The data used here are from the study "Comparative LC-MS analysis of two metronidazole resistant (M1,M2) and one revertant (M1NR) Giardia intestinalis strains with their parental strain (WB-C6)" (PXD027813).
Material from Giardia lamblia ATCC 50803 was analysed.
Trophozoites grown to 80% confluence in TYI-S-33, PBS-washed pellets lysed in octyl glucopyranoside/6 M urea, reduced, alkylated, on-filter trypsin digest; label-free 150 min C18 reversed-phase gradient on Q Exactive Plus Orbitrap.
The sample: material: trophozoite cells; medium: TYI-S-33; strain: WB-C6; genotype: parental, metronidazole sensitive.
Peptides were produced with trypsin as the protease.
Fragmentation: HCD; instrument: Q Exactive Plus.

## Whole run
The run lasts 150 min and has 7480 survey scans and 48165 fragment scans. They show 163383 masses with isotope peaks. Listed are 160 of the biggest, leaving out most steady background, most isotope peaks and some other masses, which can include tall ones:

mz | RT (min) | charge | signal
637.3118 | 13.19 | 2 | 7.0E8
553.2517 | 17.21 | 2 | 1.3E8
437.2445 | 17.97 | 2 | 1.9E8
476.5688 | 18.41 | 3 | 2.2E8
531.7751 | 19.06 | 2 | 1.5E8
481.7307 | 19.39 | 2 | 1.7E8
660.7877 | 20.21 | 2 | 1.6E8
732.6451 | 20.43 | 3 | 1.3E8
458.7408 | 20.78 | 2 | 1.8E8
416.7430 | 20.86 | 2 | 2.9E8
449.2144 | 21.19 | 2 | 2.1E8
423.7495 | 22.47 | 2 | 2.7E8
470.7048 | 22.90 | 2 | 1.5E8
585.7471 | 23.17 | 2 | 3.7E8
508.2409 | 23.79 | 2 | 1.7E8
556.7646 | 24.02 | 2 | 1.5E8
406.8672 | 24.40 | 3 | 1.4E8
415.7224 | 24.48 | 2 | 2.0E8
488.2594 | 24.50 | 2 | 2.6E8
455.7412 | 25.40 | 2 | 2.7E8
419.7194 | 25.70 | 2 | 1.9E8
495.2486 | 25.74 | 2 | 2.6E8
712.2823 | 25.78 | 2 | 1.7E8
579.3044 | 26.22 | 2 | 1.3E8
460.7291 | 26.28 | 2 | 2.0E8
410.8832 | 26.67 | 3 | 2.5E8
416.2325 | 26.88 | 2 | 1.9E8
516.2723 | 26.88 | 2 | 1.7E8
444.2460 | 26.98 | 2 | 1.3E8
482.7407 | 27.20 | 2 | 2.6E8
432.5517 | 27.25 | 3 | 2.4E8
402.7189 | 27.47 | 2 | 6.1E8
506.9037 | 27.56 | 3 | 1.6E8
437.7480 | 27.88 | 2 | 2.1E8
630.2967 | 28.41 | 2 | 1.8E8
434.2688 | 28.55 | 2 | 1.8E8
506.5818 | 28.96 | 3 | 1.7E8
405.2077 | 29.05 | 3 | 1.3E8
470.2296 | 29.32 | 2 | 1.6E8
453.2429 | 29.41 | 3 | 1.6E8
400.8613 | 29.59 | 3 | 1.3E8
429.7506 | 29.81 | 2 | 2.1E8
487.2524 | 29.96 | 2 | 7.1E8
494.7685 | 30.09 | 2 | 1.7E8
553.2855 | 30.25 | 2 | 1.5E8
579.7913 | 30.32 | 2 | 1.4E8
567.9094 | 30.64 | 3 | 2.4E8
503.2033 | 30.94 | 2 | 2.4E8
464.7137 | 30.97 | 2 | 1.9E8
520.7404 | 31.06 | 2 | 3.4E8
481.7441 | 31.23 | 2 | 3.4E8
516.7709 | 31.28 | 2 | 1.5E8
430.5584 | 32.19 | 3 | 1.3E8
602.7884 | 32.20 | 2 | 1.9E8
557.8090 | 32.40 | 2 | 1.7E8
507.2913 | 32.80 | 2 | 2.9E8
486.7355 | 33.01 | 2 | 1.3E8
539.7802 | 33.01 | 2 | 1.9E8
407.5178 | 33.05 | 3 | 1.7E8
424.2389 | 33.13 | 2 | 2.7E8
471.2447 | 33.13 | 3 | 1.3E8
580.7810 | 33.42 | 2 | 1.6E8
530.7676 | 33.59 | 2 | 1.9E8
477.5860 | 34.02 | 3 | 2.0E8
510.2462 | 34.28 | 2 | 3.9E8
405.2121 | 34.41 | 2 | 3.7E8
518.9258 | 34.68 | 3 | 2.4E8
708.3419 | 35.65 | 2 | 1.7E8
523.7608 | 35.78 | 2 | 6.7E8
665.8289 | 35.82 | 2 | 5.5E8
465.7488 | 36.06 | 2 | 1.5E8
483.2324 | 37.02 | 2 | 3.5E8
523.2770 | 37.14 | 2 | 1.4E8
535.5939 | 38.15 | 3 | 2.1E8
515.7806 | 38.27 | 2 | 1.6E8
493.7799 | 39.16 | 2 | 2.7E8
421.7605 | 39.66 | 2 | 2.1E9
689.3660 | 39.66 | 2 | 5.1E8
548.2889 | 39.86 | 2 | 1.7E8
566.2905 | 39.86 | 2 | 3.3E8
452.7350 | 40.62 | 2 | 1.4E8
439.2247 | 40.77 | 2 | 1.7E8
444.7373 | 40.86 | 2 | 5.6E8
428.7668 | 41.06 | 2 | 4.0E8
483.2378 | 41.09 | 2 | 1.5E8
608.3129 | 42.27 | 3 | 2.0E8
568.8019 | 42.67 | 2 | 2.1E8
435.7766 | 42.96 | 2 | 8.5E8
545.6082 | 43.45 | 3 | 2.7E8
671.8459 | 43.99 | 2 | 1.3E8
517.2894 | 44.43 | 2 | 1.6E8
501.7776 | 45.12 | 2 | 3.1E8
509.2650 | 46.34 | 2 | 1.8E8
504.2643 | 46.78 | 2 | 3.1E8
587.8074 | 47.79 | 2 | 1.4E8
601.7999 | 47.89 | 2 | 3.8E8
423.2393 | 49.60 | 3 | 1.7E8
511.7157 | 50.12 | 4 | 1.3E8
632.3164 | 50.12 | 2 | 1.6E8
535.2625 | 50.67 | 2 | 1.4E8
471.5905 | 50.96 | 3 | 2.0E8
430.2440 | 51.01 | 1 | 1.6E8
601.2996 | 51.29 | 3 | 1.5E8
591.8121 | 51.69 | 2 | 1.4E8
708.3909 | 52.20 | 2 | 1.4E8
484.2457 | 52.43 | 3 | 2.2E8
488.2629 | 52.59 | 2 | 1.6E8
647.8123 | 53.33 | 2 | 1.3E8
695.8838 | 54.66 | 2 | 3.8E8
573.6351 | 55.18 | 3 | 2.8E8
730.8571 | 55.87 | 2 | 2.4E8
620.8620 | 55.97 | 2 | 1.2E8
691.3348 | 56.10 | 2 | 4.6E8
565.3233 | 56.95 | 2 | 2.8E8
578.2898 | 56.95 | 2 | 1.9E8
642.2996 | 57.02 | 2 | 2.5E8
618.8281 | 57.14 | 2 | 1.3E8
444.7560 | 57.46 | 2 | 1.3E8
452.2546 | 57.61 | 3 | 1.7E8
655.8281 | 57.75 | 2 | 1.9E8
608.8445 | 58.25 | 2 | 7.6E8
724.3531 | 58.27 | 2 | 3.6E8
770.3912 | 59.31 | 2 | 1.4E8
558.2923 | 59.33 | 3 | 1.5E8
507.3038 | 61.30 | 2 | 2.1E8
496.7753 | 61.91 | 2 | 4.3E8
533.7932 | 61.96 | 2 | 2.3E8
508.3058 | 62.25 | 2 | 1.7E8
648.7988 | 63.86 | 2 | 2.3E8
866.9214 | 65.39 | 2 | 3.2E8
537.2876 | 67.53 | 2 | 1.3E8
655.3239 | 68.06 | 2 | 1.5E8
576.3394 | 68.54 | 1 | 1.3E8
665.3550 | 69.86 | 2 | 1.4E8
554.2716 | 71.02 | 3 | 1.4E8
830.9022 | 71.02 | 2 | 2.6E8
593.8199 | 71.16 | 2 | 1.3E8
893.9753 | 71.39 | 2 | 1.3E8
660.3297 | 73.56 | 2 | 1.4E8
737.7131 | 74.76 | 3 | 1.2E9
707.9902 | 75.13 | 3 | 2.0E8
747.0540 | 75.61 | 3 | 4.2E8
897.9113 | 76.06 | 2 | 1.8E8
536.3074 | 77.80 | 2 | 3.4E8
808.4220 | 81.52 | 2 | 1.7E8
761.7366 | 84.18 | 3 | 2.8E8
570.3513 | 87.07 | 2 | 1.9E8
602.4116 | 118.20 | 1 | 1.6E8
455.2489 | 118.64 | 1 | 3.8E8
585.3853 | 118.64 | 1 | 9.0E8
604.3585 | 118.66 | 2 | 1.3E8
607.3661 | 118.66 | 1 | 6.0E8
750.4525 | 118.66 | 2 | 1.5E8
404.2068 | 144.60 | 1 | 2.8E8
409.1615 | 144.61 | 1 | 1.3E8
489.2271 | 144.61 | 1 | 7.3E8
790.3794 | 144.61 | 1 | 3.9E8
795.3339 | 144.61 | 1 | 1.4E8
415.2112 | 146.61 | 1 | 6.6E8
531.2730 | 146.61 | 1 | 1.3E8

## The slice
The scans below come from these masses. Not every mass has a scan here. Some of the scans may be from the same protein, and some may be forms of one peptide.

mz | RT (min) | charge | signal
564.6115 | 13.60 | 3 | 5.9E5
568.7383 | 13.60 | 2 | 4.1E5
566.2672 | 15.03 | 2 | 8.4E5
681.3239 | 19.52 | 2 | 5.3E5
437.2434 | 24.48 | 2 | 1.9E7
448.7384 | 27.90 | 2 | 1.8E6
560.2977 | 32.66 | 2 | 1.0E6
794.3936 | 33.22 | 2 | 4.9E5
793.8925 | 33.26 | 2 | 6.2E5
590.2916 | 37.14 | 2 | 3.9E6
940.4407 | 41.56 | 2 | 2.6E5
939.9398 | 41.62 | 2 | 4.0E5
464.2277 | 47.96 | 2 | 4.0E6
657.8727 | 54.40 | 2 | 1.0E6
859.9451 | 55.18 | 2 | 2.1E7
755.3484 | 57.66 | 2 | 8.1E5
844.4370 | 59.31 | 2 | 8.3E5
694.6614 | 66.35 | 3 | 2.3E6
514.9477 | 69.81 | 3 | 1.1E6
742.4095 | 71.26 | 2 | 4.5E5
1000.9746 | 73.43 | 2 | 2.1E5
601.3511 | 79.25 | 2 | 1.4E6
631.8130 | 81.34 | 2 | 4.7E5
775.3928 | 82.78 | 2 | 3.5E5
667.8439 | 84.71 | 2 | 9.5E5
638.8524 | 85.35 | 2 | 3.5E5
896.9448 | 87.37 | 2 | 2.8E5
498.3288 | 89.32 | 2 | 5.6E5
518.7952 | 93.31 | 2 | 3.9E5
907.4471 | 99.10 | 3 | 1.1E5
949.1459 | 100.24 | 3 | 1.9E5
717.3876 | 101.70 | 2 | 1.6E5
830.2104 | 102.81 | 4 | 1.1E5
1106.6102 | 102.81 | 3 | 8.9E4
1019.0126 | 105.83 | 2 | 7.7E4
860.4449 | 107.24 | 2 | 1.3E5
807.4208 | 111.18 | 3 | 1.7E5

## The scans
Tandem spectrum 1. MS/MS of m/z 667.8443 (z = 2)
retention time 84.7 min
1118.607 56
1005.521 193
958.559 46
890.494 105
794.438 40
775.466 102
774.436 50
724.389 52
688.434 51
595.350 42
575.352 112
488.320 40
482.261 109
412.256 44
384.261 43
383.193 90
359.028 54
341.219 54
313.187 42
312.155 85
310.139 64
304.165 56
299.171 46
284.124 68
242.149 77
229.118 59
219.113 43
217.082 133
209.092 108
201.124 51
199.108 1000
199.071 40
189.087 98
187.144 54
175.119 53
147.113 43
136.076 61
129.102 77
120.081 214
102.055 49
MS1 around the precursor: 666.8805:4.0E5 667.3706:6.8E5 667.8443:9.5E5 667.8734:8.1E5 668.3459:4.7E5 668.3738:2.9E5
Candidate: DTLDDSLSTVLR
Confidence: 99%
Protein: FACT complex subunit (GL50803_0017430, A8BD57)
Peaks accounted for:
m/z 175.12: y_1
m/z 189.09: a_2
m/z 199.07: b_2-H2O
m/z 217.08: b_2
m/z 312.16: b_3-H2O
m/z 488.32: y_4
m/z 575.35: y_5
m/z 688.43: y_6
m/z 775.47: y_7
m/z 890.49: y_8
m/z 1005.52: y_9
m/z 1118.61: y_10

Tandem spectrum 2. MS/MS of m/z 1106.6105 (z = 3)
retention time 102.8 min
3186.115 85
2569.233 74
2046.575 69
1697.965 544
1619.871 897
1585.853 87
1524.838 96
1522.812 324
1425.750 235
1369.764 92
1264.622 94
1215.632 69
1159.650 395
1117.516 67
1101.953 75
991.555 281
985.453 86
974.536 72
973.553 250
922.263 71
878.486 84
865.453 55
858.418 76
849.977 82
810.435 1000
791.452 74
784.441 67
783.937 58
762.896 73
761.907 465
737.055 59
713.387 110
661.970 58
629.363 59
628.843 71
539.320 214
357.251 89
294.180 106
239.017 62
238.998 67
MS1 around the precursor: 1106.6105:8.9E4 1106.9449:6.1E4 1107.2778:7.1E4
Candidate: LAQDIIHSLPAPITNLPPPITDINDQTAPLK via the M+1 peak
Confidence: 85%
Protein: Dynein heavy chain (GL50803_0094440, A0A644F4K5)
Peaks accounted for:
m/z 357.25: y_3
m/z 539.32: internal PITNL
m/z 628.84: b_12(2+)
m/z 713.39: y_13(2+)
m/z 761.91: y_14(2+)
m/z 783.94: b_15-H2O(2+)
m/z 784.44: b_15-NH3(2+)
m/z 791.45: b_7
m/z 810.44: y_15(2+)
m/z 878.49: b_8
m/z 973.55: b_9-H2O
m/z 974.54: y_18(2+)
m/z 991.56: b_9
m/z 1159.65: b_11
m/z 1215.63: y_11
m/z 1369.76: b_13
m/z 1425.75: y_13
m/z 1522.81: y_14
m/z 1585.85: b_30(2+)
m/z 1619.87: y_15
m/z 1697.97: b_16

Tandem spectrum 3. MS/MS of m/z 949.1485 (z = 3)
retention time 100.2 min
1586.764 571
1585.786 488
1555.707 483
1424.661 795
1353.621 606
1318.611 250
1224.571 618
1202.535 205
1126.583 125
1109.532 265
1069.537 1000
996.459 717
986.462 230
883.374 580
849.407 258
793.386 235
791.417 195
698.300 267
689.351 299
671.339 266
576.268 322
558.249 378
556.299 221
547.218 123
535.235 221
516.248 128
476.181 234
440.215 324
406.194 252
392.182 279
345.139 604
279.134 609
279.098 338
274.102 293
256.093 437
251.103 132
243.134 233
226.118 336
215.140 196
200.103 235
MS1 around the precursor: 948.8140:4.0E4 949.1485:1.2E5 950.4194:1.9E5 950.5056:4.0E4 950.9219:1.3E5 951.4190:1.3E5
Candidate: DYITTLPQVDLPAVFGQHSNSEVASR via the M+1 peak
Confidence: 90%
Protein: Dynein heavy chain (GL50803_0094440, A0A644F4K5)
Peaks accounted for:
m/z 251.10: a_2
m/z 279.10: b_2
m/z 392.18: b_3
m/z 440.22: internal PQVD
m/z 576.27: b_5-H2O
m/z 689.35: b_6-H2O
m/z 793.39: y_15(2+)
m/z 849.41: y_8
m/z 986.46: y_9
m/z 1069.54: y_20(2+)
m/z 1318.61: y_12
m/z 1585.79: y_15

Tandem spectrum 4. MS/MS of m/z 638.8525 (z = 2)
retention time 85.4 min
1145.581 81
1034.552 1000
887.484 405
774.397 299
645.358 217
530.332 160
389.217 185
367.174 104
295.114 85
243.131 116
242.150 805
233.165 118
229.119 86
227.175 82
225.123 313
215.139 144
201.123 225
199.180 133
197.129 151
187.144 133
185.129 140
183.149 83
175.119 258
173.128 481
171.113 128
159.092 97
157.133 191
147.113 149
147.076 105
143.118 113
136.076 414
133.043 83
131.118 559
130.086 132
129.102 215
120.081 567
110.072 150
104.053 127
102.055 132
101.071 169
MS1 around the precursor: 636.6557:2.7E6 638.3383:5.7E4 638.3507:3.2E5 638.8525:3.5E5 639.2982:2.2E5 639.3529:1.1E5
Candidate: LQFLEDEILR via the M+1 peak
Confidence: 99%
Protein: Dynein heavy chain (GL50803_0094440, A0A644F4K5)
Peaks accounted for:
m/z 101.07: immonium Q
m/z 102.06: immonium E
m/z 120.08: immonium F
m/z 175.12: y_1
m/z 199.18: internal IL-CO
m/z 225.12: b_2-NH3
m/z 227.18: internal IL
m/z 242.15: b_2
m/z 389.22: b_3
m/z 530.33: y_4
m/z 645.36: y_5
m/z 774.40: y_6
m/z 887.48: y_7
m/z 1034.55: y_8
m/z 1145.58: y_9-NH3

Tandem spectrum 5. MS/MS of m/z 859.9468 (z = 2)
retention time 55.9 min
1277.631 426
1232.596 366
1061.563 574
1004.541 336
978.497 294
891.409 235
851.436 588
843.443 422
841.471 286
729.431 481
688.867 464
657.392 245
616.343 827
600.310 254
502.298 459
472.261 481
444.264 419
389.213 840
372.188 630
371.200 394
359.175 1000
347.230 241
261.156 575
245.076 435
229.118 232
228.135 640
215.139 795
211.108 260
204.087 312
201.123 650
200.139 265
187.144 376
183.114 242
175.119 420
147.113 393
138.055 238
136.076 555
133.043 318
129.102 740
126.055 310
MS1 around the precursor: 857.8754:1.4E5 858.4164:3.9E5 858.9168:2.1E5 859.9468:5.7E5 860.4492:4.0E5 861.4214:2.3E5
Candidate: TLVQSEGPYSPNVVTK
Confidence: 90%
Protein: Dynein heavy chain (GL50803_0094440, A0A644F4K5)
Peaks accounted for:
m/z 129.10: y_1-H2O
m/z 136.08: immonium Y
m/z 147.11: y_1
m/z 187.14: a_2
m/z 215.14: b_2
m/z 347.23: y_3
m/z 657.39: y_6
m/z 851.44: parent-NH3(2+)
m/z 1004.54: y_9
m/z 1061.56: y_10
m/z 1277.63: y_12

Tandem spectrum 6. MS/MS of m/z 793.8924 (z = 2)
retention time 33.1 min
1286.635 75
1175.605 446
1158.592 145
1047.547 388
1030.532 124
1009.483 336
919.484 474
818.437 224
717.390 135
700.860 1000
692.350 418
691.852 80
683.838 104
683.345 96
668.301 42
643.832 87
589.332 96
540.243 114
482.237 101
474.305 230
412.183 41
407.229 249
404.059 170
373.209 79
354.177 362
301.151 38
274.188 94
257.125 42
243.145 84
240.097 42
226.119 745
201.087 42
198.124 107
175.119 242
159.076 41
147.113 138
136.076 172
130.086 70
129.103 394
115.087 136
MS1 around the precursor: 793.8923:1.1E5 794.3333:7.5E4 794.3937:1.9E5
Candidate: ADPQQQTTQDSIVR
Confidence: 99%
Protein: Dynein heavy chain (GL50803_0094440, A0A644F4K5)
Peaks accounted for:
m/z 159.08: a_2
m/z 175.12: y_1
m/z 198.12: internal PQ-CO
m/z 226.12: internal PQ
m/z 257.13: internal QQ
m/z 274.19: y_2
m/z 354.18: internal PQQ
m/z 412.18: b_4
m/z 474.31: y_4
m/z 482.24: internal PQQQ
m/z 540.24: b_5
m/z 589.33: y_5
m/z 668.30: b_6
m/z 691.85: y_12-H2O(2+)
m/z 692.35: y_12-NH3(2+)
m/z 700.86: y_12(2+)
m/z 717.39: y_6
m/z 818.44: y_7
m/z 919.48: y_8
m/z 1047.55: y_9
m/z 1175.61: y_10
m/z 1286.64: y_11-NH3

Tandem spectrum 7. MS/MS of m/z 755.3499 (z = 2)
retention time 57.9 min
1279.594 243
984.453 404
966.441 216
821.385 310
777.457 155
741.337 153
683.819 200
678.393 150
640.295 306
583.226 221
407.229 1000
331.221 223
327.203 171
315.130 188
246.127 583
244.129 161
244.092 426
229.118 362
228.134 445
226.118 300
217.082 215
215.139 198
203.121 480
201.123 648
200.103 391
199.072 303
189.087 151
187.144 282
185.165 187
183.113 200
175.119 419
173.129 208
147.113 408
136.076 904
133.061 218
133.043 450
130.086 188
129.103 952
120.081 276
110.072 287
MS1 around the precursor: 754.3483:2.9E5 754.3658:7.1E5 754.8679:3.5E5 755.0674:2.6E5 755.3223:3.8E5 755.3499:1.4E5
Candidate: DQANLTQAC(cam)MDLK via the M+2 peak
Confidence: 65%
Protein: Dynein heavy chain (GL50803_0094440, A0A644F4K5), if the peptide is right
Peaks accounted for:
m/z 129.10: y_1-H2O
m/z 130.09: y_1-NH3
m/z 133.04: immonium C(cam)
m/z 147.11: y_1
m/z 244.09: b_2
m/z 315.13: b_3
m/z 966.44: y_8

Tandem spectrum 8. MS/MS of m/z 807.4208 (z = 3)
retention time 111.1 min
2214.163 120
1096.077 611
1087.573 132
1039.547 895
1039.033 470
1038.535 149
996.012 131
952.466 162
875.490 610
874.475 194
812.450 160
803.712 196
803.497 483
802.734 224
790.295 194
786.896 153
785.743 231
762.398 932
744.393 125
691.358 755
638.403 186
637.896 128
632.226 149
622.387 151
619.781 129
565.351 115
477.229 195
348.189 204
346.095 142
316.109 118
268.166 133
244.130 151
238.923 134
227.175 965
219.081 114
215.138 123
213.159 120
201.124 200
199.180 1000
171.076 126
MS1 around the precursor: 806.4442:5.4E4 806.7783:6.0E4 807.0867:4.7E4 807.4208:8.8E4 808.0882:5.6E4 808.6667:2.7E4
Candidate: LLATSSGSLLDDEELIATLENSK via the M+1 peak
Confidence: 90%
Protein: Dynein heavy chain (GL50803_0094440, A0A644F4K5)
Peaks accounted for:
m/z 199.18: a_2
m/z 201.12: internal SL
m/z 215.14: internal TL
m/z 227.18: b_2
m/z 348.19: y_3
m/z 477.23: y_4
m/z 691.36: y_6
m/z 744.39: y_7-H2O
m/z 762.40: y_7
m/z 786.90: y_14-NH3(2+)
m/z 812.45: b_9-H2O
m/z 875.49: y_8

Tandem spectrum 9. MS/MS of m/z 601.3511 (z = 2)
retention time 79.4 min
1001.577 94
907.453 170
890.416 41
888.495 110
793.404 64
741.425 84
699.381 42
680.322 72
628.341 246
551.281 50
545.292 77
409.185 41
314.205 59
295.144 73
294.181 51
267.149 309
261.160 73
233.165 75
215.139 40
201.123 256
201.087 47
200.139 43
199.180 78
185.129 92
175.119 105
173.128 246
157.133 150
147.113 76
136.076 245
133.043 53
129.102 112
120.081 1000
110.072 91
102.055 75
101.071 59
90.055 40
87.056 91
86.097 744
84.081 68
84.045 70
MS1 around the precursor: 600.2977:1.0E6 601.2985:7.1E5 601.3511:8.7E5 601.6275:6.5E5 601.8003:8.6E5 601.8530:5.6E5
Candidate: TVLFLPINER
Confidence: 98%
Protein: FACT complex subunit (GL50803_0017430, A8BD57)
Peaks accounted for:
m/z 84.05: immonium E-H2O
m/z 86.10: immonium L/I
m/z 87.06: immonium N
m/z 102.06: immonium E
m/z 120.08: immonium F
m/z 173.13: a_2
m/z 175.12: y_1
m/z 201.12: b_2
m/z 233.17: internal LF-CO
m/z 261.16: internal LF
m/z 314.21: b_3
m/z 628.34: y_5
m/z 741.43: y_6
m/z 888.50: y_7
m/z 1001.58: y_8

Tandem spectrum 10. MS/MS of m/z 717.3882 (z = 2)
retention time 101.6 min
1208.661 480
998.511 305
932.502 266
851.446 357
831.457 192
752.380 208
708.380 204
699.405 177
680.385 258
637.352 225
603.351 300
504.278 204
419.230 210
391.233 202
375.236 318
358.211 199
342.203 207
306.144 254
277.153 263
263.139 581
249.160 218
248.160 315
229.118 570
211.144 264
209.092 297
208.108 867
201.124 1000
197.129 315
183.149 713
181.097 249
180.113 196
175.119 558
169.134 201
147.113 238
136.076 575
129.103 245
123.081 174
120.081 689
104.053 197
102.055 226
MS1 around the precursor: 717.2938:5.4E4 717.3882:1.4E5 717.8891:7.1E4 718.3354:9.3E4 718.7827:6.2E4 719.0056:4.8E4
Candidate: QPPLFVDFLETK
Confidence: 99%
Protein: Dynein heavy chain (GL50803_0094440, A0A644F4K5)
Peaks accounted for:
m/z 102.06: immonium E
m/z 120.08: immonium F
m/z 129.10: y_1-H2O
m/z 147.11: y_1
m/z 208.11: b_2-H2O
m/z 209.09: b_2-NH3
m/z 248.16: y_2
m/z 306.14: b_3-NH3
m/z 358.21: internal PLF
m/z 419.23: b_4-NH3
m/z 637.35: y_5
m/z 708.38: parent-H2O(2+)
m/z 752.38: y_6
m/z 851.45: y_7
m/z 998.51: y_8
m/z 1208.66: y_10

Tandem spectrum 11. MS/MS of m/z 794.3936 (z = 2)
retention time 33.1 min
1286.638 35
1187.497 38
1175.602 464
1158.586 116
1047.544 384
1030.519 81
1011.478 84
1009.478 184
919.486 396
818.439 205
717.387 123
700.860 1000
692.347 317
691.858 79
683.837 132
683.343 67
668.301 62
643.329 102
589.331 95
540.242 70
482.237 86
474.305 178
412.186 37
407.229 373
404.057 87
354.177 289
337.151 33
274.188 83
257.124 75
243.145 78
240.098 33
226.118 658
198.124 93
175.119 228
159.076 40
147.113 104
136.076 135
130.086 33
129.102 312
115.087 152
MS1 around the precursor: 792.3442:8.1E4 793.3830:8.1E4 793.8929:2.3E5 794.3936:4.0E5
Candidate: ADPQQQTTQDSIVR via the M+1 peak
Confidence: 99%
Protein: Dynein heavy chain (GL50803_0094440, A0A644F4K5)
Peaks accounted for:
m/z 159.08: a_2
m/z 175.12: y_1
m/z 198.12: internal PQ-CO
m/z 226.12: internal PQ
m/z 257.12: internal QQ
m/z 274.19: y_2
m/z 354.18: internal PQQ
m/z 412.19: b_4
m/z 474.31: y_4
m/z 482.24: internal PQQQ
m/z 540.24: b_5
m/z 589.33: y_5
m/z 643.33: y_11-H2O(2+)
m/z 668.30: b_6
m/z 691.86: y_12-H2O(2+)
m/z 692.35: y_12-NH3(2+)
m/z 700.86: y_12(2+)
m/z 717.39: y_6
m/z 818.44: y_7
m/z 919.49: y_8
m/z 1030.52: y_9-NH3
m/z 1047.54: y_9
m/z 1158.59: y_10-NH3
m/z 1175.60: y_10
m/z 1286.64: y_11-NH3

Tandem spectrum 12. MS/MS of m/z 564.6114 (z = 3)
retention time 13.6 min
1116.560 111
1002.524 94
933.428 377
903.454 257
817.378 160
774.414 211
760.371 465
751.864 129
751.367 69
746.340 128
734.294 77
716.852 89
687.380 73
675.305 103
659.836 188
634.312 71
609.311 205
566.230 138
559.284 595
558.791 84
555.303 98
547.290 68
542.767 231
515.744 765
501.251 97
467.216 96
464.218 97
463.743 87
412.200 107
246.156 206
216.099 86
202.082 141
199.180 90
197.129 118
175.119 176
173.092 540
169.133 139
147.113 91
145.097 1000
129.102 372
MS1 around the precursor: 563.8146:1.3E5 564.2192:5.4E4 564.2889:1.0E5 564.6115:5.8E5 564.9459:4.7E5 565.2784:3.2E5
Candidate: TASNTTNVESKPSEAR
Confidence: 99%
Protein: Dynein heavy chain (GL50803_0094440, A0A644F4K5)
Peaks accounted for:
m/z 145.10: a_2
m/z 173.09: b_2
m/z 175.12: y_1
m/z 202.08: internal SN
m/z 216.10: internal NT
m/z 246.16: y_2
m/z 558.79: y_10(2+)
m/z 559.28: y_5
m/z 609.31: y_11(2+)
m/z 659.84: y_12(2+)
m/z 687.38: y_6
m/z 716.85: y_13(2+)
m/z 751.37: y_14-H2O(2+)
m/z 751.86: y_14-NH3(2+)
m/z 760.37: y_14(2+)
m/z 774.41: y_7
m/z 903.45: y_8
m/z 1002.52: y_9
m/z 1116.56: y_10

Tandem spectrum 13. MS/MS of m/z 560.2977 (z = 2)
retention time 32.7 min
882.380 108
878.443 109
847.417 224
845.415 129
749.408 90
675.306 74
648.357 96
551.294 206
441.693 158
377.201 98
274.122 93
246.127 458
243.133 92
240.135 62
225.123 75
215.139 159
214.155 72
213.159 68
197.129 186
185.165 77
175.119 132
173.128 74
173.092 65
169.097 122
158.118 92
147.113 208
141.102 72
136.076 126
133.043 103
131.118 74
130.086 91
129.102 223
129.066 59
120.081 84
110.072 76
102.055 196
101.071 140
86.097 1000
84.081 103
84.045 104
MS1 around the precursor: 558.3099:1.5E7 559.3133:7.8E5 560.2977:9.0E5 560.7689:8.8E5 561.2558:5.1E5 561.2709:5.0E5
Candidate: QLETSAITEK
Confidence: 99%
Protein: Dynein heavy chain (GL50803_0094440, A0A644F4K5)
Peaks accounted for:
m/z 84.05: immonium E-H2O
m/z 84.08: immonium K-NH3
m/z 86.10: immonium L/I
m/z 101.07: a_1
m/z 102.06: immonium E
m/z 129.10: y_1-H2O
m/z 130.09: y_1-NH3
m/z 147.11: y_1
m/z 214.16: a_2
m/z 225.12: b_2-NH3
m/z 377.20: y_3
m/z 551.29: parent-H2O(2+)
m/z 648.36: y_6
m/z 749.41: y_7
m/z 878.44: y_8

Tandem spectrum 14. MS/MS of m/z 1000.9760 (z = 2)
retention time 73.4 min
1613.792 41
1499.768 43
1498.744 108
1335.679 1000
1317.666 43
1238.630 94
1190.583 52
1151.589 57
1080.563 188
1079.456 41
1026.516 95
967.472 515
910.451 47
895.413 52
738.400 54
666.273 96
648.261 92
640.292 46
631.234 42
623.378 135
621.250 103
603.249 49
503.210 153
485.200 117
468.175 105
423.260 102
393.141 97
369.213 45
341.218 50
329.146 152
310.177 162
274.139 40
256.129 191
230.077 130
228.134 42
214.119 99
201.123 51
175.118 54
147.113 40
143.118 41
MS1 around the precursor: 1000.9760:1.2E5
Candidate: SSVNDYPSAIGGDDSIIYK
Confidence: 99%
Protein: FACT complex subunit (GL50803_0017430, A8BD57)
Peaks accounted for:
m/z 147.11: y_1
m/z 201.12: internal SI
m/z 214.12: internal VN
m/z 228.13: internal IGG
m/z 230.08: internal ND
m/z 256.13: b_3-H2O
m/z 274.14: b_3
m/z 310.18: y_2
m/z 329.15: internal VND
m/z 369.21: internal PSAI
m/z 393.14: internal NDY
m/z 423.26: y_3
m/z 485.20: b_5-H2O
m/z 503.21: b_5
m/z 623.38: y_5
m/z 648.26: b_6-H2O
m/z 666.27: b_6
m/z 738.40: y_6
m/z 910.45: y_8
m/z 967.47: y_9
m/z 1080.56: y_10
m/z 1151.59: y_11
m/z 1238.63: y_12
m/z 1317.67: y_13-H2O
m/z 1335.68: y_13
m/z 1498.74: y_14

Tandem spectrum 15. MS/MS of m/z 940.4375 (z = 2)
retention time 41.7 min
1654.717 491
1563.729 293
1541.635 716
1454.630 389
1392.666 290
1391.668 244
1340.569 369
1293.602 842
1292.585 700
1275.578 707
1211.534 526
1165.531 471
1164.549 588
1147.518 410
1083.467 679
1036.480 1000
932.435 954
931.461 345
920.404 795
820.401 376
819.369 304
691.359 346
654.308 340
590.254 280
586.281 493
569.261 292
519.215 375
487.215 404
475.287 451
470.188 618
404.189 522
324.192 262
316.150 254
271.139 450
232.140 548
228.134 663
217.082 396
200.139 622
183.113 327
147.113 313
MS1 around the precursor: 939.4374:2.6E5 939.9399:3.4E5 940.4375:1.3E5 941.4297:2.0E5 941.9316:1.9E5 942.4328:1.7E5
Candidate: TDVGNVQQSEESEGGTLK via the M+2 peak
Confidence: 90%
Protein: Dynein heavy chain (GL50803_0094440, A0A644F4K5)
Peaks accounted for:
m/z 147.11: y_1
m/z 200.14: internal VQ-CO
m/z 217.08: b_2
m/z 228.13: internal VQ
m/z 271.14: internal VGN
m/z 316.15: b_3
m/z 470.19: b_5-NH3
m/z 475.29: y_5
m/z 487.22: b_5
m/z 569.26: b_6-NH3
m/z 586.28: b_6
m/z 691.36: y_7
m/z 820.40: y_8
m/z 1036.48: y_10
m/z 1147.52: y_11-NH3
m/z 1164.55: y_11
m/z 1275.58: y_12-NH3
m/z 1292.59: y_12
m/z 1391.67: y_13
m/z 1392.67: y_13+i

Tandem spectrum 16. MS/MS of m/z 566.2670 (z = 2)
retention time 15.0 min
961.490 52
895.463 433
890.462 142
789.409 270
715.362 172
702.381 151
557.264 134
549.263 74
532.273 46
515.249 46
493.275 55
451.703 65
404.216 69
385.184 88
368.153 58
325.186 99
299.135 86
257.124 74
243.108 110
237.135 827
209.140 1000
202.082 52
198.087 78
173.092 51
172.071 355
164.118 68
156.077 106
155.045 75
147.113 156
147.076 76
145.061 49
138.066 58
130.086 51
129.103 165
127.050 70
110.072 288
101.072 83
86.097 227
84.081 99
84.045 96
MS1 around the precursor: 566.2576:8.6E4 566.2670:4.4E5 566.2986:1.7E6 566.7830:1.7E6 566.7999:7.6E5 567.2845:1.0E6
Candidate: QSSNPDENLK
Confidence: 60%
Protein: Dynein heavy chain (GL50803_0094440, A0A644F4K5), if the peptide is right
Peaks accounted for:
m/z 84.05: immonium E-H2O
m/z 84.08: immonium K-NH3
m/z 86.10: immonium L/I
m/z 101.07: a_1
m/z 129.10: y_1-H2O
m/z 130.09: y_1-NH3
m/z 147.11: y_1
m/z 198.09: b_2-H2O
m/z 557.26: parent-H2O(2+)
m/z 715.36: y_6
Another precursor seems to contribute: GNATSGLQQEK, charge 2, m/z 566.78; its peaks: b_2 172.07, b_3 243.11, y_3 404.22, y_4 532.27, y_6 702.38, y_7 789.41, y_8 890.46, y_9 961.49

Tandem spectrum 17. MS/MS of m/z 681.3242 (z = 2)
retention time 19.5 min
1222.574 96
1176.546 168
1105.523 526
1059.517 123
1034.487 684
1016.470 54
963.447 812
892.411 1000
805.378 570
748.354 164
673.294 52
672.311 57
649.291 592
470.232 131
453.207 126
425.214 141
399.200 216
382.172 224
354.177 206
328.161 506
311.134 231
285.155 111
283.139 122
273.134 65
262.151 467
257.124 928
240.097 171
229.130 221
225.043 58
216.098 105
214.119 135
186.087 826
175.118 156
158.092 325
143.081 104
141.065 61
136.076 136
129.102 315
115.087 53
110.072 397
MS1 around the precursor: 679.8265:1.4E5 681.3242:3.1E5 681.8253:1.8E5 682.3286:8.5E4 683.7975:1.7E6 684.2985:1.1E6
Candidate: NAAAAASGVGTNDSR
Confidence: 99%
Protein: Dynein heavy chain (GL50803_0094440, A0A644F4K5)
Peaks accounted for:
m/z 115.09: internal AA-CO
m/z 143.08: internal AA
m/z 158.09: a_2
m/z 175.12: y_1
m/z 186.09: b_2
m/z 214.12: internal AAA
m/z 216.10: internal TN
m/z 229.13: a_3
m/z 240.10: b_3-NH3
m/z 257.12: b_3
m/z 262.15: y_2
m/z 285.16: internal AAAA
m/z 311.13: b_4-NH3
m/z 328.16: b_4
m/z 382.17: b_5-NH3
m/z 399.20: b_5
m/z 453.21: b_6-NH3
m/z 470.23: b_6
m/z 649.29: y_6
m/z 672.31: parent-H2O(2+)
m/z 748.35: y_7
m/z 805.38: y_8
m/z 892.41: y_9
m/z 963.45: y_10
m/z 1016.47: y_11-H2O
m/z 1034.49: y_11
m/z 1105.52: y_12

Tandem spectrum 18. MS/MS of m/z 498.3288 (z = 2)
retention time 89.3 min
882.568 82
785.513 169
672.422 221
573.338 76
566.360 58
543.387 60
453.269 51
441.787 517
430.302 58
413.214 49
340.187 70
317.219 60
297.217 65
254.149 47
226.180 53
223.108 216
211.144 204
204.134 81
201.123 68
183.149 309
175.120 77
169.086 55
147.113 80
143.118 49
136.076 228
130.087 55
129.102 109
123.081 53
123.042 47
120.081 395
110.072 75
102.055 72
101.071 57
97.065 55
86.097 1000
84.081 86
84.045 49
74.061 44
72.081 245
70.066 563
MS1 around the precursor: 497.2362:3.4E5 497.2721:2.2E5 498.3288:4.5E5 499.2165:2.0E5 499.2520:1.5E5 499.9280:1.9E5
Candidate: LPLEILLGK
Confidence: 99%
Protein: Dynein heavy chain (GL50803_0094440, A0A644F4K5)
Peaks accounted for:
m/z 70.07: immonium P
m/z 84.05: immonium E-H2O
m/z 84.08: immonium K-NH3
m/z 86.10: immonium L/I
m/z 102.06: immonium E
m/z 129.10: y_1-H2O
m/z 130.09: y_1-NH3
m/z 147.11: y_1
m/z 183.15: a_2
m/z 204.13: y_2
m/z 211.14: b_2
m/z 317.22: y_3
m/z 340.19: internal PLE
m/z 430.30: y_4
m/z 441.79: y_8(2+)
m/z 453.27: b_4
m/z 543.39: y_5
m/z 566.36: b_5
m/z 672.42: y_6
m/z 785.51: y_7
m/z 882.57: y_8

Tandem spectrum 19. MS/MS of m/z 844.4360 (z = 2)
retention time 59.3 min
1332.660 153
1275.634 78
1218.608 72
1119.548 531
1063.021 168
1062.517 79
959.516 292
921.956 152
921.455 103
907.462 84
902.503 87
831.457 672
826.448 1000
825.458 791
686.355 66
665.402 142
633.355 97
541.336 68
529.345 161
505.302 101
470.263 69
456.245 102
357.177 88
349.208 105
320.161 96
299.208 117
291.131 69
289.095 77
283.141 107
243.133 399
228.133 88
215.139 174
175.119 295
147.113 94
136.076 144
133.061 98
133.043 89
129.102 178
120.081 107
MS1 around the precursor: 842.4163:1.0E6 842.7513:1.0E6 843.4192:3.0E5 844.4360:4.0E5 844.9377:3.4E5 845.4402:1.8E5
Candidate: LELGGVC(cam)GAPTGAGVTTK
Confidence: 99%
Protein: FACT complex subunit (GL50803_0017430, A8BD57)
Peaks accounted for:
m/z 129.10: y_1-H2O
m/z 133.04: immonium C(cam)
m/z 147.11: y_1
m/z 215.14: a_2
m/z 228.13: internal LGG
m/z 243.13: b_2
m/z 289.10: internal C(cam)GA
m/z 349.21: y_3
m/z 357.18: internal ELGG
m/z 470.26: b_5
m/z 505.30: y_5
m/z 633.36: y_7
m/z 831.46: y_9
m/z 902.50: y_10
m/z 959.52: y_11
m/z 1119.55: y_12
m/z 1218.61: y_13
m/z 1275.63: y_14
m/z 1332.66: y_15

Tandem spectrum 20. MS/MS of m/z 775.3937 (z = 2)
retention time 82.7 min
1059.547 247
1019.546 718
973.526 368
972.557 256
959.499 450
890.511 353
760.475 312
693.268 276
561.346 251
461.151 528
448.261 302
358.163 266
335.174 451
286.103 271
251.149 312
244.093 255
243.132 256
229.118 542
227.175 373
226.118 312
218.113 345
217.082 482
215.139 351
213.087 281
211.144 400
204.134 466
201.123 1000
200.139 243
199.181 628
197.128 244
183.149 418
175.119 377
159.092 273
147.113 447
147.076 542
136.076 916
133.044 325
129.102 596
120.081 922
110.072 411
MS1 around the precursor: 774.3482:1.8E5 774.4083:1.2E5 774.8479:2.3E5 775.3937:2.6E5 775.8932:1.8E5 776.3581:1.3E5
Candidate: SSENIETEVLLMGK
Confidence: 99%
Protein: FACT complex subunit (GL50803_0017430, A8BD57)
Peaks accounted for:
m/z 129.10: y_1-H2O
m/z 147.08: a_2
m/z 147.11: y_1
m/z 204.13: y_2
m/z 286.10: b_3-H2O
m/z 335.17: y_3
m/z 448.26: y_4
m/z 561.35: y_5
m/z 890.51: y_8
m/z 1019.55: y_9

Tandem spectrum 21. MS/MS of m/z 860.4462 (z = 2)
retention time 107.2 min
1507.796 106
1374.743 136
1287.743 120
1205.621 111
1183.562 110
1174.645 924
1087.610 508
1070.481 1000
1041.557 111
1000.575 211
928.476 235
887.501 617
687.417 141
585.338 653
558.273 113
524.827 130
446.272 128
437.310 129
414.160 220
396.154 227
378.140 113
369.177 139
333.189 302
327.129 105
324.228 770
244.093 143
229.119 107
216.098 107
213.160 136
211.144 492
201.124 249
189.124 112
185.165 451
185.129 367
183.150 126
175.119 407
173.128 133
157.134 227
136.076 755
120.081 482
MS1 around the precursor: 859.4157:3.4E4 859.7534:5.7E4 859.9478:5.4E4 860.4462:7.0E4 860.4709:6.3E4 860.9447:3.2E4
Candidate: ENTSLSSLAEQLLSAR via the M+1 peak
Confidence: 90%
Protein: FACT complex subunit (GL50803_0017430, A8BD57)
Peaks accounted for:
m/z 175.12: y_1
m/z 216.10: a_2
m/z 244.09: b_2
m/z 327.13: b_3-H2O
m/z 333.19: y_3
m/z 414.16: b_4-H2O
m/z 446.27: y_4
m/z 687.42: y_6
m/z 887.50: y_8
m/z 1000.58: y_9
m/z 1087.61: y_10
m/z 1174.65: y_11
m/z 1287.74: y_12
m/z 1374.74: y_13

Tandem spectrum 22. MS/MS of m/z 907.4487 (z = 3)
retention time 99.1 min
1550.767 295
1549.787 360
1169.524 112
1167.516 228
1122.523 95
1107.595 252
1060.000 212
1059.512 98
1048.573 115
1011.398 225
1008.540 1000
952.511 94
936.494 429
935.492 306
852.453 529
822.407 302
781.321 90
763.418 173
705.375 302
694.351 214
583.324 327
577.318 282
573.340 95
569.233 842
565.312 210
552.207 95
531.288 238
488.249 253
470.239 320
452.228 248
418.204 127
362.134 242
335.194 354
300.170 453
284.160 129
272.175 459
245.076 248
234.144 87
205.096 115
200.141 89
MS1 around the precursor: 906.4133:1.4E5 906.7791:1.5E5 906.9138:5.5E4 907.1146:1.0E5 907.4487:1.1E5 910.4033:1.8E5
Candidate: WISTIPNNQDPDTEVGVFQEITSK via the M+2 peak
Confidence: 90%
Protein: Dynein heavy chain (GL50803_0094440, A0A644F4K5)
Peaks accounted for:
m/z 234.14: y_2
m/z 272.18: a_2
m/z 300.17: b_2
m/z 335.19: y_3
m/z 470.24: b_4-H2O
m/z 488.25: b_4
m/z 569.23: internal PNNQD
m/z 577.32: y_5
m/z 583.32: b_5-H2O
m/z 705.38: y_6
m/z 852.45: y_7
m/z 1008.54: y_9
m/z 1059.51: y_19(2+)
m/z 1107.60: y_10
m/z 1549.79: y_14

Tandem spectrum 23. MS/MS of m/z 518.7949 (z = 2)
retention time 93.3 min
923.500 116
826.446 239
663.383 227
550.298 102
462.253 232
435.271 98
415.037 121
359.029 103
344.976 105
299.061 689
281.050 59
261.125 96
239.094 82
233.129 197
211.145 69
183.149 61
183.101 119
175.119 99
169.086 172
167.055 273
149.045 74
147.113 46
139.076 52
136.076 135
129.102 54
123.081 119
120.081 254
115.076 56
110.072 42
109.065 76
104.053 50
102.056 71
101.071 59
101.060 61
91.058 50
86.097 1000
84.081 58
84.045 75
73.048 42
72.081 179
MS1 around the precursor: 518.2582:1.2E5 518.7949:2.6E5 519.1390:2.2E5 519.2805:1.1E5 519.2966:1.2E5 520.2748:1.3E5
Candidate: IPYLDLFR
Confidence: 99%
Protein: Dynein heavy chain (GL50803_0094440, A0A644F4K5)
Peaks accounted for:
m/z 86.10: immonium L/I
m/z 120.08: immonium F
m/z 136.08: immonium Y
m/z 175.12: y_1
m/z 183.15: a_2
m/z 211.15: b_2
m/z 233.13: internal PY-CO
m/z 261.13: internal PY
m/z 435.27: y_3
m/z 462.25: y_7(2+)
m/z 550.30: y_4
m/z 663.38: y_5
m/z 826.45: y_6
m/z 923.50: y_7

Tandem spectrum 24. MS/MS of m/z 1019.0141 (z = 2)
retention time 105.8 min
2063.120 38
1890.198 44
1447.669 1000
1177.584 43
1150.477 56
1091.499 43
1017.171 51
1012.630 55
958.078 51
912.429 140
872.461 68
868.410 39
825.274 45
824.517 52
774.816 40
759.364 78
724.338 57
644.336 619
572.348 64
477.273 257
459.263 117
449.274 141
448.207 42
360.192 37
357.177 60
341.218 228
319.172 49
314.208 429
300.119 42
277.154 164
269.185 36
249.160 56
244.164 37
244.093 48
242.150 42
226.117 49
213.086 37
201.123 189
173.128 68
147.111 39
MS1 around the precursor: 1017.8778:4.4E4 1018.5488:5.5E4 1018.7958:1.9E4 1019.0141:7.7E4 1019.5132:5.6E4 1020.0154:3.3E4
Candidate: TVLYIPSFEDLDPVEGSR
Confidence: 99%
Protein: Dynein heavy chain (GL50803_0094440, A0A644F4K5)
Peaks accounted for:
m/z 173.13: a_2
m/z 201.12: b_2
m/z 213.09: internal DP
m/z 249.16: internal LY-CO
m/z 277.15: internal LY
m/z 314.21: b_3
m/z 319.17: y_3
m/z 449.27: a_4
m/z 459.26: b_4-H2O
m/z 477.27: b_4
m/z 572.35: b_5-H2O
m/z 644.34: y_6
m/z 724.34: y_13(2+)
m/z 759.36: y_7
m/z 1447.67: y_13

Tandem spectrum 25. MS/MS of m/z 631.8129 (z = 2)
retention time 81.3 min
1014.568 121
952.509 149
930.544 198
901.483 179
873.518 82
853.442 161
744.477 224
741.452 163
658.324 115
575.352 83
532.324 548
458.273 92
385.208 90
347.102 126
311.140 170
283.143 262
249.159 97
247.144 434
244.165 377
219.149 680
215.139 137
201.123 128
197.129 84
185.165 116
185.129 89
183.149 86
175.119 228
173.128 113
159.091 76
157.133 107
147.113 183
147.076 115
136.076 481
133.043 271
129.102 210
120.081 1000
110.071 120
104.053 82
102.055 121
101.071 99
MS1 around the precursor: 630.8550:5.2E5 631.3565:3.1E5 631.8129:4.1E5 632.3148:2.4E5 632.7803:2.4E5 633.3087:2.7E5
Candidate: GDC(cam)GELVPFLR
Confidence: 99%
Protein: Dynein heavy chain (GL50803_0094440, A0A644F4K5)
Peaks accounted for:
m/z 102.06: immonium E
m/z 120.08: immonium F
m/z 133.04: immonium C(cam)
m/z 175.12: y_1
m/z 347.10: internal C(cam)GE
m/z 532.32: y_4
m/z 744.48: y_6
m/z 873.52: y_7
m/z 930.54: y_8

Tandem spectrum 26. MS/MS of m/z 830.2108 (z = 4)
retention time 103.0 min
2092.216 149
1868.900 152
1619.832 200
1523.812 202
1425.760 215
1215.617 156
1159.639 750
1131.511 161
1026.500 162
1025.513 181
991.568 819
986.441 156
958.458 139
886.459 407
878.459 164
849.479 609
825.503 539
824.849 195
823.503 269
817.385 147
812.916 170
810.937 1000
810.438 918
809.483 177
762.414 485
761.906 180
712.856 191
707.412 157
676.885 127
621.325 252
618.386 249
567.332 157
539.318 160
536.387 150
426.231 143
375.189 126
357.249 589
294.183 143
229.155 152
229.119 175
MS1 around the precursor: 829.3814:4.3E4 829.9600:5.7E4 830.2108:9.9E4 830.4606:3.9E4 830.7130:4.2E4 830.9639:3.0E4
Candidate: LAQDIIHSLPAPITNLPPPITDINDQTAPLK via the M+1 peak
Confidence: 90%
Protein: Dynein heavy chain (GL50803_0094440, A0A644F4K5)
Peaks accounted for:
m/z 229.12: internal DI
m/z 357.25: y_3
m/z 426.23: internal PITN
m/z 539.32: internal PITNL
m/z 621.33: internal PPPITD
m/z 676.89: b_13-NH3(2+)
m/z 761.91: y_14(2+)
m/z 762.41: y_14(2+)+i
m/z 810.44: y_15(2+)
m/z 810.94: y_15(2+)+i
m/z 849.48: b_16(2+)
m/z 878.46: b_8
m/z 886.46: y_8
m/z 991.57: b_9
m/z 1159.64: b_11
m/z 1215.62: y_11
m/z 1425.76: y_13
m/z 1619.83: y_15

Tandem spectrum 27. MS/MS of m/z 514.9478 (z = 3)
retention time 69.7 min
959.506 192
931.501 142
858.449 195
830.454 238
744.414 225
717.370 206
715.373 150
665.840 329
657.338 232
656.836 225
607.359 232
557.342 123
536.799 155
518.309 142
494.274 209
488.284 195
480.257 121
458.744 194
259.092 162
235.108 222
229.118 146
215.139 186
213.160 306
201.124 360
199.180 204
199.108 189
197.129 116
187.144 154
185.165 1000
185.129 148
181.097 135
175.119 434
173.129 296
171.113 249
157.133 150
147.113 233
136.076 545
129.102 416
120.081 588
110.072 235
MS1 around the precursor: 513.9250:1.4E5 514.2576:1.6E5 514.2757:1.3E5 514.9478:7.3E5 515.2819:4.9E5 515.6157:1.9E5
Candidate: IVEELTNHLTAFR
Confidence: 99%
Protein: FACT complex subunit (GL50803_0017430, A8BD57)
Peaks accounted for:
m/z 110.07: immonium H
m/z 120.08: immonium F
m/z 175.12: y_1
m/z 185.17: a_2
m/z 187.14: internal LT-CO
m/z 197.13: internal LT-H2O
m/z 201.12: internal VE-CO
m/z 213.16: b_2
m/z 215.14: internal LT
m/z 229.12: internal VE
m/z 259.09: internal EE
m/z 480.26: y_8(2+)
m/z 494.27: y_4
m/z 536.80: y_9(2+)
m/z 607.36: y_5
m/z 656.84: y_11-H2O(2+)
m/z 657.34: y_11-NH3(2+)
m/z 665.84: y_11(2+)
m/z 715.37: y_12(2+)
m/z 744.41: y_6
m/z 858.45: y_7
m/z 959.51: y_8

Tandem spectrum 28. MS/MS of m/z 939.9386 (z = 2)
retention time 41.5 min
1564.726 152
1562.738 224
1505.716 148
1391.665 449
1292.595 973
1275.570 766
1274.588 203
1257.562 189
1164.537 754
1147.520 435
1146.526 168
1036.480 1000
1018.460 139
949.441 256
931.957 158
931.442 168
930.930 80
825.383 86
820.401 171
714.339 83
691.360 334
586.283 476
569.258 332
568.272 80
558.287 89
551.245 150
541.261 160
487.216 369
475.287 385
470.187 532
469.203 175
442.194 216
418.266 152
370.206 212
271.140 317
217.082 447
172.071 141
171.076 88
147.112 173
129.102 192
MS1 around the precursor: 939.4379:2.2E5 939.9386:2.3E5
Candidate: TDVGNVQQSEESEGGTLK via the M+1 peak
Confidence: 99%
Protein: Dynein heavy chain (GL50803_0094440, A0A644F4K5)
Peaks accounted for:
m/z 129.10: y_1-H2O
m/z 147.11: y_1
m/z 172.07: internal GN
m/z 217.08: b_2
m/z 271.14: internal VGN
m/z 370.21: internal VGNV
m/z 418.27: y_4
m/z 469.20: b_5-H2O
m/z 470.19: b_5-NH3
m/z 475.29: y_5
m/z 487.22: b_5
m/z 558.29: a_6
m/z 568.27: b_6-H2O
m/z 569.26: b_6-NH3
m/z 586.28: b_6
m/z 691.36: y_7
m/z 714.34: b_7
m/z 820.40: y_8
m/z 930.93: parent-NH3(2+)
m/z 931.44: y_9-H2O
m/z 949.44: y_9
m/z 1018.46: y_10-H2O
m/z 1036.48: y_10
m/z 1146.53: y_11-H2O
m/z 1147.52: y_11-NH3
m/z 1164.54: y_11
m/z 1274.59: y_12-H2O
m/z 1275.57: y_12-NH3
m/z 1292.60: y_12
m/z 1391.67: y_13
m/z 1505.72: y_14
m/z 1562.74: y_15

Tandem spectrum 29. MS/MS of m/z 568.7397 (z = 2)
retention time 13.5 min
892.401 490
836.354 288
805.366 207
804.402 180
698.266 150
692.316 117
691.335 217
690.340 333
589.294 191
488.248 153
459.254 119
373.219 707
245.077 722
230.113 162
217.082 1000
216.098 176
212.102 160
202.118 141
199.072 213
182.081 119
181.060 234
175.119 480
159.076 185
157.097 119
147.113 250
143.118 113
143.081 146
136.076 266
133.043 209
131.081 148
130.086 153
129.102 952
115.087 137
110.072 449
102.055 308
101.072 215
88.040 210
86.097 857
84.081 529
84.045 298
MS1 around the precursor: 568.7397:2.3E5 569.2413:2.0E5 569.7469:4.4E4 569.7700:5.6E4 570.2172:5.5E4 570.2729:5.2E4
Candidate: DESDTTDPTR
Confidence: 99%
Protein: Dynein heavy chain (GL50803_0094440, A0A644F4K5)
Peaks accounted for:
m/z 84.05: immonium E-H2O
m/z 88.04: a_1
m/z 102.06: immonium E
m/z 175.12: y_1
m/z 217.08: a_2
m/z 245.08: b_2
m/z 373.22: y_3
m/z 488.25: y_4
m/z 589.29: y_5
m/z 690.34: y_6
m/z 805.37: y_7
m/z 892.40: y_8

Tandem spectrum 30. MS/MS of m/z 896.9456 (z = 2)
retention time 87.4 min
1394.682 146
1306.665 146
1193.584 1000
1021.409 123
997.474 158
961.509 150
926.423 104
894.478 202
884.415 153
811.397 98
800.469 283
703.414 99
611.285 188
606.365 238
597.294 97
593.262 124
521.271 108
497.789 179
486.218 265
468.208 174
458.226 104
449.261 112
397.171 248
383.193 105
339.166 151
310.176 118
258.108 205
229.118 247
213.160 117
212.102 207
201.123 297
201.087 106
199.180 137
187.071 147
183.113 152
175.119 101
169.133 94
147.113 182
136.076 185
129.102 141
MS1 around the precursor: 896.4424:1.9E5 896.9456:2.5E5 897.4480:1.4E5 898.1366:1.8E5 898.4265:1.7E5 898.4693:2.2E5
Candidate: EVEGALPVADTVWDYK via the M+1 peak
Confidence: 99%
Protein: Dynein heavy chain (GL50803_0094440, A0A644F4K5)
Peaks accounted for:
m/z 129.10: y_1-H2O
m/z 136.08: immonium Y
m/z 147.11: y_1
m/z 187.07: internal EG
m/z 201.12: a_2
m/z 229.12: b_2
m/z 258.11: internal EGA
m/z 310.18: y_2
m/z 383.19: internal PVAD
m/z 397.17: b_4-H2O
m/z 458.23: a_5
m/z 468.21: b_5-H2O
m/z 486.22: b_5
m/z 597.29: y_10(2+)
m/z 611.29: y_4
m/z 811.40: y_6
m/z 926.42: y_7
m/z 1193.58: y_10
m/z 1306.67: y_11

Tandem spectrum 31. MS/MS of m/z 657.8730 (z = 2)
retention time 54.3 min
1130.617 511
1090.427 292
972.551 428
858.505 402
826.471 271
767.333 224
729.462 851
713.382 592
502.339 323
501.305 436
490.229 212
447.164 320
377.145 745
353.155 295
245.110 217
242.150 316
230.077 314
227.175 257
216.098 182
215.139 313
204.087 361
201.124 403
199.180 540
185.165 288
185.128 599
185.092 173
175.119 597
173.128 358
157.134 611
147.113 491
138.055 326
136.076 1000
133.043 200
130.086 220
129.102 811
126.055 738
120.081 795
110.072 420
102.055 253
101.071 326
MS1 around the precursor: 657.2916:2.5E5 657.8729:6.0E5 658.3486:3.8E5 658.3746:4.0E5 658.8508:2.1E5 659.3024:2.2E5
Candidate: IAGTNEAGVTLIR
Confidence: 99%
Protein: FACT complex subunit (GL50803_0017430, A8BD57)
Peaks accounted for:
m/z 102.06: immonium E
m/z 157.13: a_2
m/z 175.12: y_1
m/z 185.13: b_2
m/z 242.15: b_3
m/z 502.34: y_4
m/z 729.46: y_7
m/z 858.51: y_8
m/z 972.55: y_9
m/z 1130.62: y_11

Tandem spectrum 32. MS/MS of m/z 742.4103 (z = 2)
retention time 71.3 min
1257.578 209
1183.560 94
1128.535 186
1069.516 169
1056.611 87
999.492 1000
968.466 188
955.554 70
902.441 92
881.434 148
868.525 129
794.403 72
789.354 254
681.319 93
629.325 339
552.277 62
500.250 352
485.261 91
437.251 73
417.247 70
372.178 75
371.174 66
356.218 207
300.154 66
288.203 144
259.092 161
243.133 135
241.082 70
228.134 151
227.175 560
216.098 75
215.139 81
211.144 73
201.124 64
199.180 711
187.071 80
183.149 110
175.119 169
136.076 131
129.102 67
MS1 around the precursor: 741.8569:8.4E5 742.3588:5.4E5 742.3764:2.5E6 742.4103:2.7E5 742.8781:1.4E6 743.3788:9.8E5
Candidate: EGLQTSPAEIAVLR
Confidence: 90%
Protein: Dynein heavy chain (GL50803_0094440, A0A644F4K5)
Peaks accounted for:
m/z 175.12: y_1
m/z 187.07: b_2
m/z 288.20: y_2
m/z 300.15: b_3
m/z 868.53: y_8
m/z 955.55: y_9
m/z 1056.61: y_10

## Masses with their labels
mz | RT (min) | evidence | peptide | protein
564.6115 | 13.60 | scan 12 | TASNTTNVESKPSEAR | Dynein heavy chain (A0A644F4K5)
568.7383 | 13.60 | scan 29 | DESDTTDPTR | Dynein heavy chain (A0A644F4K5)
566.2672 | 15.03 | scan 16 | QSSNPDENLK (uncertain) | Dynein heavy chain (A0A644F4K5), if the peptide is right
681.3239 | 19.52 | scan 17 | NAAAAASGVGTNDSR | Dynein heavy chain (A0A644F4K5)
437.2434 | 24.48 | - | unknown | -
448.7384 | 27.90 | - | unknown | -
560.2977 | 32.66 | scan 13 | QLETSAITEK | Dynein heavy chain (A0A644F4K5)
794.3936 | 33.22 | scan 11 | ADPQQQTTQDSIVR via the M+1 peak | Dynein heavy chain (A0A644F4K5)
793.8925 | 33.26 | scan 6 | ADPQQQTTQDSIVR | Dynein heavy chain (A0A644F4K5)
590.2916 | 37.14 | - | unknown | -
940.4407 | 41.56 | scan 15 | TDVGNVQQSEESEGGTLK via the M+2 peak | Dynein heavy chain (A0A644F4K5)
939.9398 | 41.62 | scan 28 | TDVGNVQQSEESEGGTLK via the M+1 peak | Dynein heavy chain (A0A644F4K5)
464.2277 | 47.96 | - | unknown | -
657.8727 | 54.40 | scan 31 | IAGTNEAGVTLIR | FACT complex subunit (A8BD57)
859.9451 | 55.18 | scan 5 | TLVQSEGPYSPNVVTK | Dynein heavy chain (A0A644F4K5)
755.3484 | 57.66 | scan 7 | DQANLTQAC(cam)MDLK via the M+2 peak (uncertain) | Dynein heavy chain (A0A644F4K5), if the peptide is right
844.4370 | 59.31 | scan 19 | LELGGVC(cam)GAPTGAGVTTK | FACT complex subunit (A8BD57)
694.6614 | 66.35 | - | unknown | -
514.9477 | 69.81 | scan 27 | IVEELTNHLTAFR | FACT complex subunit (A8BD57)
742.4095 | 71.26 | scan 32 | EGLQTSPAEIAVLR | Dynein heavy chain (A0A644F4K5)
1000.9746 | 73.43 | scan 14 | SSVNDYPSAIGGDDSIIYK | FACT complex subunit (A8BD57)
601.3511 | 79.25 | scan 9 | TVLFLPINER | FACT complex subunit (A8BD57)
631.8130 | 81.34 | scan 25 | GDC(cam)GELVPFLR | Dynein heavy chain (A0A644F4K5)
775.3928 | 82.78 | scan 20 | SSENIETEVLLMGK | FACT complex subunit (A8BD57)
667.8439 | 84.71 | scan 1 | DTLDDSLSTVLR | FACT complex subunit (A8BD57)
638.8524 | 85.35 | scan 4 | LQFLEDEILR via the M+1 peak | Dynein heavy chain (A0A644F4K5)
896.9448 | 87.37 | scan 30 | EVEGALPVADTVWDYK via the M+1 peak | Dynein heavy chain (A0A644F4K5)
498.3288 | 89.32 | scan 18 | LPLEILLGK | Dynein heavy chain (A0A644F4K5)
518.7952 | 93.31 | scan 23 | IPYLDLFR | Dynein heavy chain (A0A644F4K5)
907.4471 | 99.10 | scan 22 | WISTIPNNQDPDTEVGVFQEITSK via the M+2 peak | Dynein heavy chain (A0A644F4K5)
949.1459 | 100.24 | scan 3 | DYITTLPQVDLPAVFGQHSNSEVASR via the M+1 peak | Dynein heavy chain (A0A644F4K5)
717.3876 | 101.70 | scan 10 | QPPLFVDFLETK | Dynein heavy chain (A0A644F4K5)
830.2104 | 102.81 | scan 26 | LAQDIIHSLPAPITNLPPPITDINDQTAPLK via the M+1 peak | Dynein heavy chain (A0A644F4K5)
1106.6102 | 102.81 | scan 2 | LAQDIIHSLPAPITNLPPPITDINDQTAPLK via the M+1 peak | Dynein heavy chain (A0A644F4K5)
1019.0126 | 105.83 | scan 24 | TVLYIPSFEDLDPVEGSR | Dynein heavy chain (A0A644F4K5)
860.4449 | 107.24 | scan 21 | ENTSLSSLAEQLLSAR via the M+1 peak | FACT complex subunit (A8BD57)
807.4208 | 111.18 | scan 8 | LLATSSGSLLDDEELIATLENSK via the M+1 peak | Dynein heavy chain (A0A644F4K5)

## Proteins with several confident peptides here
- Scans 1, 9, 14, 19, 20, 21, 27 and 31: 8 peptides of FACT complex subunit (GL50803_0017430, A8BD57). These scans cover residues 74-83, 95-108, 278-289, 371-386, 409-426, 619-637, 665-677 and 722-734 of its 1165 residues.
- Scans 2, 3, 4, 5, 6, 8, 10, 11, 12, 13, 15, 17, 18, 22, 23, 24, 25, 26, 28, 29, 30 and 32: 19 peptides of Dynein heavy chain (GL50803_0094440, A0A644F4K5). These scans cover residues 179-196, 774-789, 914-928, 1389-1402, 1420-1427, 1696-1711, 2227-2237, 2277-2285, 3257-3272, 3602-3615, 3661-3696, 3967-3976, 4453-4470, 4626-4658, 4667-4676, 5199-5224 and 5294-5324 of its 5573 residues. Scans 7 and 16 may belong here too.